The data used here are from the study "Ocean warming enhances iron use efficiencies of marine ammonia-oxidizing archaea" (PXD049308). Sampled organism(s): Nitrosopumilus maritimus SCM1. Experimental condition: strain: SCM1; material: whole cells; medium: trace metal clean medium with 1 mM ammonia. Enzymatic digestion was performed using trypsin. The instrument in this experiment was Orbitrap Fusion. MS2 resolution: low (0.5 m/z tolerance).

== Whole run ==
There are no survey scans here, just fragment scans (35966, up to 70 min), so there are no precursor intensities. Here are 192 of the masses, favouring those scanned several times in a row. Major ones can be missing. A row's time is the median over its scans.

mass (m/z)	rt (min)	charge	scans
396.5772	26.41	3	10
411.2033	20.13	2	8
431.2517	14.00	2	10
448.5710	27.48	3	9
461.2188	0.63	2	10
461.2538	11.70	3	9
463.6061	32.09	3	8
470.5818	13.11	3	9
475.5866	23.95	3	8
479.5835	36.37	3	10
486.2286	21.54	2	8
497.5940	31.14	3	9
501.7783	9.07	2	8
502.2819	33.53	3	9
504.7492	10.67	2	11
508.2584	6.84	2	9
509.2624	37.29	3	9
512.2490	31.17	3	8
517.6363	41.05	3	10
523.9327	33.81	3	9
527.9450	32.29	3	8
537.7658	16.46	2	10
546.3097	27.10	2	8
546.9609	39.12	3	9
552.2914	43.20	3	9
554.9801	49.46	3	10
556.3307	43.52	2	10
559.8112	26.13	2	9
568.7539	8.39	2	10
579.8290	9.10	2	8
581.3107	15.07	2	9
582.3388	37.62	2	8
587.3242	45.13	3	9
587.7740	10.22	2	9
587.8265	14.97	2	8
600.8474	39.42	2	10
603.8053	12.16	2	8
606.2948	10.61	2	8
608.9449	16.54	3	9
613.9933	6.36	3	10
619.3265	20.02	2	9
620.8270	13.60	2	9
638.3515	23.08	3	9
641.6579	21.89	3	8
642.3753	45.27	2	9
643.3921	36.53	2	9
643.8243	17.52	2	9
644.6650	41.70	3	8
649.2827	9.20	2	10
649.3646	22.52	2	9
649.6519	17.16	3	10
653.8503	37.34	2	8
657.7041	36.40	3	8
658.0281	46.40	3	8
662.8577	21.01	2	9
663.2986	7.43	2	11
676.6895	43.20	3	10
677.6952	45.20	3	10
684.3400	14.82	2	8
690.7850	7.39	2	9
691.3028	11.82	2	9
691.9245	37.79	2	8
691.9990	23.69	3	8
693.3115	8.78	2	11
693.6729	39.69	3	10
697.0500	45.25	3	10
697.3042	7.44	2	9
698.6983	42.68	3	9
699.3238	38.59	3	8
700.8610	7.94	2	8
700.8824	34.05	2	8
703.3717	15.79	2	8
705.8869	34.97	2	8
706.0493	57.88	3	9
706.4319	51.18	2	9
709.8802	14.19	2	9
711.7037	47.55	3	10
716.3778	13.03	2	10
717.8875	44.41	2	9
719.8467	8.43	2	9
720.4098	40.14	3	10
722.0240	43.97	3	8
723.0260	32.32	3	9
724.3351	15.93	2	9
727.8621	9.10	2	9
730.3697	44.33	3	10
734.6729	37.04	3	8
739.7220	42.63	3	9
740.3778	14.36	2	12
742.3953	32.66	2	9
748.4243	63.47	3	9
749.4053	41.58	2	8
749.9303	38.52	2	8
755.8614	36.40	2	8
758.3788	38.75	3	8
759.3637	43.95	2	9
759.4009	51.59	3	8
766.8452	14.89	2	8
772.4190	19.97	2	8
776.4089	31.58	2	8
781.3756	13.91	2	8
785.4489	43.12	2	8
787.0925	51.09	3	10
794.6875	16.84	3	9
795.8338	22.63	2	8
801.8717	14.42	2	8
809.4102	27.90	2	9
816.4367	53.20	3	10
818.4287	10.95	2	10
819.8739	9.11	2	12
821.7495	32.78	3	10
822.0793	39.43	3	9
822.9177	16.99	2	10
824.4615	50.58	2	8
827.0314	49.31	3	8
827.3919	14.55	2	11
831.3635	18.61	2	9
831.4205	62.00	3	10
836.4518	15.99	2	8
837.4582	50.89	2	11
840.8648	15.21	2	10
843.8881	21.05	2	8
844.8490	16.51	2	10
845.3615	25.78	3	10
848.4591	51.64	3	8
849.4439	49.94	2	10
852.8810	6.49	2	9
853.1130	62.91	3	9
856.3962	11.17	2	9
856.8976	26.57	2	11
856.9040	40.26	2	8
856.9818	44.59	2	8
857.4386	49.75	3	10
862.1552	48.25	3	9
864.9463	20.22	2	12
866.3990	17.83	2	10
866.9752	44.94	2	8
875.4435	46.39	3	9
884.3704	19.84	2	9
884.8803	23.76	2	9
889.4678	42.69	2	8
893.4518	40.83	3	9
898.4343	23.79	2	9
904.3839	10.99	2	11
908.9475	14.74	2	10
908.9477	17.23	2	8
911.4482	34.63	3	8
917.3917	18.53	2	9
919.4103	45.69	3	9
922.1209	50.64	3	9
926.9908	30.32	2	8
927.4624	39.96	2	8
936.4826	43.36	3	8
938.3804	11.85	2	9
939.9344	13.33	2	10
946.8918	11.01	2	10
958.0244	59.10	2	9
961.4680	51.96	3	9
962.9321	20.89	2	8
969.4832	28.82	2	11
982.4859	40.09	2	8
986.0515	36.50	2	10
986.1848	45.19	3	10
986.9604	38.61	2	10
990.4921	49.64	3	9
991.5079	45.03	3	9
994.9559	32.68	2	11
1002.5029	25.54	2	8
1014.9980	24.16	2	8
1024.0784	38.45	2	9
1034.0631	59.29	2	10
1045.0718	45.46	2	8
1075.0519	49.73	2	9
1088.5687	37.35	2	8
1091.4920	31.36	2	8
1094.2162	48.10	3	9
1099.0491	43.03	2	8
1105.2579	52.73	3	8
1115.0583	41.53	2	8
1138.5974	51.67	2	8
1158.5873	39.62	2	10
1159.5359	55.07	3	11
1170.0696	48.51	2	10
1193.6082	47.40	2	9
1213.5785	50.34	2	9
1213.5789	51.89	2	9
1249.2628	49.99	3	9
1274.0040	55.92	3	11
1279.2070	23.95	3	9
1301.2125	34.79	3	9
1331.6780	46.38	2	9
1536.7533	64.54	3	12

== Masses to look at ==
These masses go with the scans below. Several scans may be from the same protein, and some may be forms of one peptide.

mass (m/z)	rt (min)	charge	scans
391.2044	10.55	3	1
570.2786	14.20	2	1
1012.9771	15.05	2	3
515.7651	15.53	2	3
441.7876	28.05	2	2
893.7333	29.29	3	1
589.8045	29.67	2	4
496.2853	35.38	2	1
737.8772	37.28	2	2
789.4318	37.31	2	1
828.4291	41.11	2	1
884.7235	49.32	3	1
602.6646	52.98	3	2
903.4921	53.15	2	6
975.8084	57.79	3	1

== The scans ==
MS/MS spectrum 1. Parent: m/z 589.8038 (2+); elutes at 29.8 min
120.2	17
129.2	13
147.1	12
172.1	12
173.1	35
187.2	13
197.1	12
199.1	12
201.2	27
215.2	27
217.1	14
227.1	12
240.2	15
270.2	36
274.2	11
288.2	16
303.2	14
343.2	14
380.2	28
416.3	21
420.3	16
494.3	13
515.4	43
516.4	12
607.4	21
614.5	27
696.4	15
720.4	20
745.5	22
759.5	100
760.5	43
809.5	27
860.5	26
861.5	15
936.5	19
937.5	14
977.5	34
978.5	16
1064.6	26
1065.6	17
Fragment assignments: 147.1 = y1 +K, 494.3 = y4 +DMT, 607.4 = y5 +I, 720.4 = y6 +I, 936.5 = y8 +SE, 129.2 = y1-H2O, 215.2 = a2, 937.5 = y8 iso1
Top hit: ELSEIIDMTK
Match probability: 90%
Could also be: LSSMPEISWK selected as M+1 (prob. 5%)
The fragments do not clearly separate these candidates.

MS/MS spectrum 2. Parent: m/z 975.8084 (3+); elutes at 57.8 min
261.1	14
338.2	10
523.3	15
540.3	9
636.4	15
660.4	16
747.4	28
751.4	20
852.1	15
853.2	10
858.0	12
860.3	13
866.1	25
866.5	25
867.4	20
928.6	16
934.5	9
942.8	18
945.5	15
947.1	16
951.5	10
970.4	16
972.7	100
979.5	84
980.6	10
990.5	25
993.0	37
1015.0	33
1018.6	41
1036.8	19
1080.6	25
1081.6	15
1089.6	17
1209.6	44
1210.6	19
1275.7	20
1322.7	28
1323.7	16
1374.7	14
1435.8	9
Fragment assignments: 338.2 = y2 +YR, 523.3 = y4 +NA, 636.4 = y5 +L, 751.4 = y6 +D, 866.5 = y7 +D, 979.5 = y8 +I, 1080.6 = y9 +T, 1209.6 = y10 +E, 1322.7 = y11 +L, 1435.8 = y12 +L, 261.1 = b2 +IF, 951.5 = b8, 866.1 = y15-H2O^2, 934.5 = b8-NH3, 980.6 = y8 iso1, 1081.6 = y9 iso1, 1210.6 = y10 iso1, 1323.7 = y11 iso1
Top hit: IFMTSWANPENAQLLETIDDLNAYR
Match probability: 99%
Could also be: none

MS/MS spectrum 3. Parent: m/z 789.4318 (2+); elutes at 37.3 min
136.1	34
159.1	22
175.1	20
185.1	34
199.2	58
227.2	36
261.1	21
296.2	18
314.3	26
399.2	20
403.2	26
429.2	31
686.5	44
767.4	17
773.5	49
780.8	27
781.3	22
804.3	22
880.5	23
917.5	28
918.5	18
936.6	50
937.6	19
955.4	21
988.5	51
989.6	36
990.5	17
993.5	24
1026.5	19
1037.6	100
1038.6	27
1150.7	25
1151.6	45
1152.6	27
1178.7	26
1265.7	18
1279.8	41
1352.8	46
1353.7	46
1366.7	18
Fragment assignments: 175.1 = y1 +R, 403.2 = y3 +LD, 804.3 = y7, 917.5 = y8 +L, 988.5 = y9 +A, 1151.6 = y10 +Y, 314.3 = b3 +IVT, 296.2 = b3-H2O, 185.1 = a2, 780.8 = precursor-H2O^2, 136.1 = Y immonium, 918.5 = y8 iso1, 989.6 = y9 iso1, 1152.6 = y10 iso1
Top hit: IVTLYALSAENLDR
Match probability: 99%
Could also be: none

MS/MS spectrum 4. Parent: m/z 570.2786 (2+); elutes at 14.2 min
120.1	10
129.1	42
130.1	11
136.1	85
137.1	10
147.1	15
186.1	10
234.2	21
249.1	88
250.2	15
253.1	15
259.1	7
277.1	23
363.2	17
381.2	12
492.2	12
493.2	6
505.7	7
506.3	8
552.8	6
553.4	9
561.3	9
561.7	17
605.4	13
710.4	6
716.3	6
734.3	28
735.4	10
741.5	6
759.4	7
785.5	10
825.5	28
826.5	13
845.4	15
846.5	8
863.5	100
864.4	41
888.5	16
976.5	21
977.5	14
Fragment assignments: 147.1 = y1 +K, 363.2 = y3 +SE, 492.2 = y4 +E, 605.4 = y5 +I, 734.3 = y6 +E, 863.5 = y7 +E, 976.5 = y8 +L, 277.1 = b2 +YL, 129.1 = y1-H2O, 716.3 = y6-H2O, 845.4 = y7-H2O, 759.4 = b6-H2O, 249.1 = a2, 561.3 = precursor-H2O^2, 735.4 = y6 iso1, 846.5 = y7-H2O iso1, 977.5 = y8 iso1
Top hit: YLEEIESEK
Match probability: 98%
Could also be: none

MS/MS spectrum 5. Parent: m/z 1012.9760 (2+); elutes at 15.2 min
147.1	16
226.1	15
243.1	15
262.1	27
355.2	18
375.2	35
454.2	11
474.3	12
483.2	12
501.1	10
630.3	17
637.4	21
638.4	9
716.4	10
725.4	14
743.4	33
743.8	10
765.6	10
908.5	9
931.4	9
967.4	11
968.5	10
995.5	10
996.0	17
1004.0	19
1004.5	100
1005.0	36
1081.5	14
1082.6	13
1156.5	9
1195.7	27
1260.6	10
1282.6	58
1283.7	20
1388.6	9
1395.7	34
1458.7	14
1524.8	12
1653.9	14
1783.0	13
Fragment assignments: 147.1 = y1 +K, 262.1 = y2 +D, 375.2 = y3 +L, 474.3 = y4 +V, 637.4 = y5 +Y, 765.6 = y6 +Q, 967.4 = y8 +SD, 1081.5 = y9 +N, 1195.7 = y10 +N, 1282.6 = y11 +S, 1395.7 = y12 +L, 1524.8 = y13 +E, 1653.9 = y14 +E, 1783.0 = y15 +E, 243.1 = b2 +NK, 501.1 = b4 +EE, 630.3 = b5 +E, 743.4 = b6 +L, 1260.6 = b11, 1388.6 = b12 +Q, 226.1 = b2-NH3, 355.2 = b3-NH3, 483.2 = b4-H2O, 725.4 = b6-H2O, 1004.0 = precursor-H2O^2, 638.4 = y5 iso1, 1283.7 = y11 iso1
Top hit: NKEEELSNNSDQYVLDK
Match probability: 99%
Could also be: none

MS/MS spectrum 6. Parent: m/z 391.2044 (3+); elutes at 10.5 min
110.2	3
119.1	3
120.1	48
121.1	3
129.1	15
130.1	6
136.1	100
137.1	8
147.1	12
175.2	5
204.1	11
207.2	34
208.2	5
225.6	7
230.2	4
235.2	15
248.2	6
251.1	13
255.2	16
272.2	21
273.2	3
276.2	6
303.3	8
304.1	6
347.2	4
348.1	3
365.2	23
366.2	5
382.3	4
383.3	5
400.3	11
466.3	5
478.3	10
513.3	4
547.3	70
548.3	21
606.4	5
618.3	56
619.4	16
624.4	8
Fragment assignments: 147.1 = y1 +K, 248.2 = y2 +T, 347.2 = y3 +V, 129.1 = y1-H2O, 230.2 = y2-H2O, 120.1 = F immonium
Top hit: FGTDKEFVTK
Match probability: 60%
Could also be: NDPNIDSVIGK (prob. 15%)
The fragments do not clearly separate these candidates.

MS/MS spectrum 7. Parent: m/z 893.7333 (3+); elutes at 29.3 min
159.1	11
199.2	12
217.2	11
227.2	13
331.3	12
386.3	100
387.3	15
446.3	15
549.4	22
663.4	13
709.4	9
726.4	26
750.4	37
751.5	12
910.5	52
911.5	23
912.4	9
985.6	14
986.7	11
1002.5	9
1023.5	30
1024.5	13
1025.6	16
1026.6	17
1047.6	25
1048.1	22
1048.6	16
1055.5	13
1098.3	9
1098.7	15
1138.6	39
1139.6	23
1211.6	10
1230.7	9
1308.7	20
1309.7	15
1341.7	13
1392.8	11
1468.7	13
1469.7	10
Fragment assignments: 386.3 = y4, 549.4 = y5 +Y, 663.4 = y6 +N, 750.4 = y7 +S, 910.5 = y8 +C[+57.0215], 1023.5 = y9 +L, 1138.6 = y10 +D, 1308.7 = y12 +GL, 1468.7 = y13 +C[+57.0215], 159.1 = b2 +GT, 331.3 = b4 +AT, 709.4 = b7 +SQY, 1098.7 = b12, 1211.6 = b13 +I, 387.3 = y4 iso1, 751.5 = y7 iso1, 911.5 = y8 iso1, 1139.6 = y10 iso1, 1309.7 = y12 iso1, 1469.7 = y13 iso1
Top hit: GTATSQYGSSTGIC[+57.0215]GLDLC[+57.0215]SNYPGGR
Match probability: 99%
Could also be: none

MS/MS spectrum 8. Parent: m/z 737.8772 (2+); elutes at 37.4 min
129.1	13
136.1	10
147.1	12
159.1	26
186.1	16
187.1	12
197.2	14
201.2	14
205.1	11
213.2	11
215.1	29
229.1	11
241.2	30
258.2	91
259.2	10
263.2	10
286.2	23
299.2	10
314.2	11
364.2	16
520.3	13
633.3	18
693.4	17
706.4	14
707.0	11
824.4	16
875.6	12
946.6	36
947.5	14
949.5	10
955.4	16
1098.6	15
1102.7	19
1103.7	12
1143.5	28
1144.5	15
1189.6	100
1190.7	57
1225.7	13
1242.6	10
Fragment assignments: 147.1 = y1 +K, 520.3 = y4 +DEE, 633.3 = y5 +L, 875.6 = y7 +EI, 946.6 = y8 +A, 1102.7 = y10 +GV, 1189.6 = y11 +S, 286.2 = b2 +WV, 955.4 = b9, 129.1 = y1-H2O, 824.4 = b8-H2O, 258.2 = a2, 947.5 = y8 iso1, 1103.7 = y10 iso1, 1190.7 = y11 iso1
Top hit: WVSGVAEILDEEK
Match probability: 99%
Could also be: none

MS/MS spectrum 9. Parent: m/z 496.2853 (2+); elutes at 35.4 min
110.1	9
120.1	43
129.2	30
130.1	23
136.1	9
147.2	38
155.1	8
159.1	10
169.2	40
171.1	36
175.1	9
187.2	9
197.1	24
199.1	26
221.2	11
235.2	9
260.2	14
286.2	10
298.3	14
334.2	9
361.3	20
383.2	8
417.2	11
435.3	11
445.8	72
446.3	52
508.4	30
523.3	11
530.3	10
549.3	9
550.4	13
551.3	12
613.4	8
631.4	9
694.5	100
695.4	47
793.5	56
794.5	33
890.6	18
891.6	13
Fragment assignments: 147.2 = y1 +K, 260.2 = y2 +I, 361.3 = y3 +T, 508.4 = y4 +F, 694.5 = y5 +W, 793.5 = y6 +V, 890.6 = y7 +P, 445.8 = y7^2, 199.1 = b2 +TP, 298.3 = b3 +V, 631.4 = b5 +WF, 129.2 = y1-H2O, 613.4 = b5-H2O, 171.1 = a2, 120.1 = F immonium, 159.1 = W immonium, 695.4 = y5 iso1, 794.5 = y6 iso1
Top hit: TPVWFTIK
Match probability: 99%
Could also be: none

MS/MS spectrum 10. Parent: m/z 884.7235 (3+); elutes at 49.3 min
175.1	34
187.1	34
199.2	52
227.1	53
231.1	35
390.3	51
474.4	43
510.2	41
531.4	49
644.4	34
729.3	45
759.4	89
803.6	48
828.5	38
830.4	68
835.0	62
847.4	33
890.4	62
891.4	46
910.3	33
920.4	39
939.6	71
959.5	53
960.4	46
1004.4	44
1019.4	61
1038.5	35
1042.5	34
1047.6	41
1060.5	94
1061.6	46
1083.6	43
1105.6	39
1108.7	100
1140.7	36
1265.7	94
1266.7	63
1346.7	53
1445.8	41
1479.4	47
Fragment assignments: 175.1 = y1 +R, 474.4 = y4 +SVL, 531.4 = y5 +G, 644.4 = y6 +L, 759.4 = y7 +D, 830.4 = y8 +A, 959.5 = y9 +E, 1060.5 = y10 +T, 890.4 = b7, 1019.4 = b8 +E, 510.2 = b8^2, 1479.4 = b12, 847.4 = b14^2 +LT
Top hit: HMEETMMEESEDLTEADLGSVLR
Match probability: 99%
Could also be: none

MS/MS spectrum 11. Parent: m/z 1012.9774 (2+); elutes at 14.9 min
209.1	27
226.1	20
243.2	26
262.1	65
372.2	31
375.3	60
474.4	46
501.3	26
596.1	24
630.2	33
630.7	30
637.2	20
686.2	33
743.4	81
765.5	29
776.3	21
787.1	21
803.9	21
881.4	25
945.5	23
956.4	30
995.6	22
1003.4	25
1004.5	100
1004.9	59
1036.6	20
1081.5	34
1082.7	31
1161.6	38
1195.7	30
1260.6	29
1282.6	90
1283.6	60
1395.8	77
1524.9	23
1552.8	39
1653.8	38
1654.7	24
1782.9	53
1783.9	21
Same precursor as scan 5 and at about the same time. Recurring here: that scan's y6, y9, y10, y11, y12, y13, y14 and y15.
Fragment assignments: 262.1 = y2 +DK, 375.3 = y3 +L, 474.4 = y4 +V, 765.5 = y6 +QY, 1081.5 = y9 +NSD, 1195.7 = y10 +N, 1282.6 = y11 +S, 1395.8 = y12 +L, 1524.9 = y13 +E, 1653.8 = y14 +E, 1782.9 = y15 +E, 956.4 = y16^2 +K, 243.2 = b2 +NK, 372.2 = b3 +E, 501.3 = b4 +E, 630.2 = b5 +E, 743.4 = b6 +L, 1260.6 = b11, 630.7 = b11^2, 776.3 = b13^2 +QY, 226.1 = b2-NH3, 1004.9 = precursor-NH3^2, 1283.6 = y11 iso1, 1654.7 = y14 iso1, 1783.9 = y15 iso1
Top hit: NKEEELSNNSDQYVLDK
Match probability: 99%
Could also be: none

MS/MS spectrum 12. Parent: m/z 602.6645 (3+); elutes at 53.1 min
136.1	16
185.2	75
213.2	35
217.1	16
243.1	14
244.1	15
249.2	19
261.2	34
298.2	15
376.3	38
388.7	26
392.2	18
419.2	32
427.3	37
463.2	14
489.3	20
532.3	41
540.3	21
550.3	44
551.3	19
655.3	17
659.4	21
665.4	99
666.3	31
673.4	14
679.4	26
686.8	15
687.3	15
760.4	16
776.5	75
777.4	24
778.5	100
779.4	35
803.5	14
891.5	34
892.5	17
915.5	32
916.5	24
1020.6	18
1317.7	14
Fragment assignments: 261.2 = y2 +NK, 392.2 = y3 +M, 463.2 = y4 +A, 550.3 = y5 +S, 665.4 = y6 +D, 778.5 = y7 +L, 891.5 = y8 +I, 1020.6 = y9 +E, 1317.7 = y12 +PSL, 659.4 = y12^2, 213.2 = b2 +LV, 376.3 = b3 +Y, 489.3 = b4 +L, 673.4 = b6 +PS, 915.5 = b8 +LE, 243.1 = y2-H2O, 244.1 = y2-NH3, 532.3 = y5-H2O, 760.4 = y7-H2O, 655.3 = b6-H2O, 185.2 = a2, 136.1 = Y immonium, 551.3 = y5 iso1, 666.3 = y6 iso1, 779.4 = y7 iso1, 892.5 = y8 iso1
Top hit: LVYLPSLEILDSAMNK
Match probability: 99%
Could also be: none

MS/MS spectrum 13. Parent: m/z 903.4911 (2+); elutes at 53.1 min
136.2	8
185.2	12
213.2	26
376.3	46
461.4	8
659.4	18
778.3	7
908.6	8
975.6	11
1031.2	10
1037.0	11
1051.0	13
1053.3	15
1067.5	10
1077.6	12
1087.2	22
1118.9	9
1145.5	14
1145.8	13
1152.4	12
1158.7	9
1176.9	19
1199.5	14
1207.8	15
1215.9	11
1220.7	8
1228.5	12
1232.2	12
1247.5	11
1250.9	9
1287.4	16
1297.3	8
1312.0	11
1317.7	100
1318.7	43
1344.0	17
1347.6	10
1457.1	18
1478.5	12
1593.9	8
The same neutral mass as scan 12, at another charge and at about the same time. The peaks in common include that scan's b2, b3, y7, y12 and y12^2.
Fragment assignments: 778.3 = y7, 1220.7 = y11, 1317.7 = y12 +P, 659.4 = y12^2, 1593.9 = y14 +YL, 213.2 = b2 +LV, 376.3 = b3 +Y, 1344.0 = b12, 185.2 = a2, 461.4 = a4, 136.2 = Y immonium, 1318.7 = y12 iso1
Top hit: LVYLPSLEILDSAMNK
Match probability: 90%
Could also be: none

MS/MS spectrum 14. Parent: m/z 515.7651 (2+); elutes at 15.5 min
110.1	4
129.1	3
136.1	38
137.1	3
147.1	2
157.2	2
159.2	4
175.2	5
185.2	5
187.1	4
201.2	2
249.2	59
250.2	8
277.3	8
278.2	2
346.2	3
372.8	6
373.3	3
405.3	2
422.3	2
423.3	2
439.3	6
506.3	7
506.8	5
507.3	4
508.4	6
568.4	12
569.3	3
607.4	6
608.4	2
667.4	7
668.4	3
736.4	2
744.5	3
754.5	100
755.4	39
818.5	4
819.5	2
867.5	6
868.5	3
Fragment assignments: 175.2 = y1 +R, 439.3 = y3 +TY, 568.4 = y4 +E, 667.4 = y5 +V, 754.5 = y6 +S, 867.5 = y7 +I, 277.3 = b2 +YI, 157.2 = y1-H2O, 422.3 = y3-NH3, 736.4 = y6-H2O, 346.2 = b3-H2O, 249.2 = a2, 506.8 = precursor-H2O^2, 569.3 = y4 iso1, 668.4 = y5 iso1, 755.4 = y6 iso1, 868.5 = y7 iso1
Top hit: YISVETYR
Match probability: 99%
Could also be: none

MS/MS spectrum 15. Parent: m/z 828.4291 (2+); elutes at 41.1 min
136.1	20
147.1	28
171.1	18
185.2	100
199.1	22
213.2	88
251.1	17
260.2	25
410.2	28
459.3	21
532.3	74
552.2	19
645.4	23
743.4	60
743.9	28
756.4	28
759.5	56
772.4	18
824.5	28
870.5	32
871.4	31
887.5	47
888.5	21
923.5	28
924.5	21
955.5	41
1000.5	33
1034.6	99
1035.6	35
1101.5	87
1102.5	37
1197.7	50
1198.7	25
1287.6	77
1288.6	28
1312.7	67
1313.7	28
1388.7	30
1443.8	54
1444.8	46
Fragment assignments: 147.1 = y1 +K, 260.2 = y2 +L, 532.3 = y5 +GTN, 645.4 = y6 +I, 759.5 = y7 +N, 887.5 = y8 +Q, 1034.6 = y9 +F, 1197.7 = y10 +Y, 1312.7 = y11 +D, 1443.8 = y12 +M, 213.2 = b2 +LV, 459.3 = b4 +MD, 870.5 = y8-NH3, 185.2 = a2, 136.1 = Y immonium, 888.5 = y8 iso1, 1035.6 = y9 iso1, 1198.7 = y10 iso1, 1313.7 = y11 iso1, 1444.8 = y12 iso1
Top hit: LVMDYFQNIGTNLK
Match probability: 99%
Could also be: none

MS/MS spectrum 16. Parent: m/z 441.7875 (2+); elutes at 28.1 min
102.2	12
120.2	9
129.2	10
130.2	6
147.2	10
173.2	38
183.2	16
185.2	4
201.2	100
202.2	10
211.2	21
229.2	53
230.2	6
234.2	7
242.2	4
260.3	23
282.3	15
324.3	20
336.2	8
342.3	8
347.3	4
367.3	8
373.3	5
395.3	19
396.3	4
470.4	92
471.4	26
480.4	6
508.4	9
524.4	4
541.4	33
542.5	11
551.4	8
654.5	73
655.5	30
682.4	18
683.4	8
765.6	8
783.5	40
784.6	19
Fragment assignments: 147.2 = y1 +K, 260.3 = y2 +L, 373.3 = y3 +L, 470.4 = y4 +P, 541.4 = y5 +A, 654.5 = y6 +L, 783.5 = y7 +E, 229.2 = b2 +VE, 342.3 = b3 +L, 129.2 = y1-H2O, 242.2 = y2-H2O, 524.4 = y5-NH3, 765.6 = y7-H2O, 211.2 = b2-H2O, 324.3 = b3-H2O, 395.3 = b4-H2O, 201.2 = a2, 396.3 = b4-H2O iso1, 471.4 = y4 iso1, 542.5 = y5 iso1, 655.5 = y6 iso1, 784.6 = y7 iso1
Top hit: VELAPLLK
Match probability: 99%
Could also be: none

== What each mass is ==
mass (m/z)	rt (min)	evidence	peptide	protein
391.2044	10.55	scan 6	FGTDKEFVTK (uncertain)	Aminotransferase (A9A1V2), if the peptide is right
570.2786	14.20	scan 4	YLEEIESEK	Pyridoxamine 5'-phosphate oxidase family protein (A9A4L2)
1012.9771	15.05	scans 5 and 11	NKEEELSNNSDQYVLDK	Uncharacterized protein (A9A1B0)
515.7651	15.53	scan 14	YISVETYR	Pyridoxamine 5'-phosphate oxidase family protein (A9A4L2)
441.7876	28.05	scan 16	VELAPLLK	DUF7482 domain-containing protein (A9A4D7)
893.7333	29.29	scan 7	GTATSQYGSSTGIC[+57.0215]GLDLC[+57.0215]SNYPGGR	DUF7482 domain-containing protein (A9A4D7)
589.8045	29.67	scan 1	ELSEIIDMTK	Uncharacterized protein (A9A1B0)
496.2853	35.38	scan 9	TPVWFTIK	Pyridoxamine 5'-phosphate oxidase family protein (A9A4L2)
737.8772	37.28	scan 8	WVSGVAEILDEEK	Pyridoxamine 5'-phosphate oxidase family protein (A9A4L2)
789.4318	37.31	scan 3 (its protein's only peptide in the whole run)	IVTLYALSAENLDR	uppS (rests on one peptide)
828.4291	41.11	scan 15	LVMDYFQNIGTNLK	Uncharacterized protein (A9A1B0)
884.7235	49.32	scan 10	HMEETMMEESEDLTEADLGSVLR	DUF7482 domain-containing protein (A9A4D7)
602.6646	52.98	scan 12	LVYLPSLEILDSAMNK	Aminotransferase (A9A1V2)
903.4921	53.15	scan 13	LVYLPSLEILDSAMNK	Aminotransferase (A9A1V2)
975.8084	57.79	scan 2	IFMTSWANPENAQLLETIDDLNAYR	DUF7482 domain-containing protein (A9A4D7)

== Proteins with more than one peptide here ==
- Scans 1, 5, 11 and 15: 3 peptides of Uncharacterized protein (Nmar_0849, A9A1B0). These scans cover residues 58-71 and 128-154 of its 278 residues.
- Scans 2, 7, 10 and 16: 4 peptides of DUF7482 domain-containing protein (Nmar_0730, A9A4D7). These scans cover residues 36-61, 94-116, 162-169 and 380-404 of its 432 residues.
- Scans 4, 8, 9 and 14: 4 peptides of Pyridoxamine 5'-phosphate oxidase family protein (Nmar_1094, A9A4L2). These scans cover residues 11-27, 35-42 and 81-93 of its 130 residues.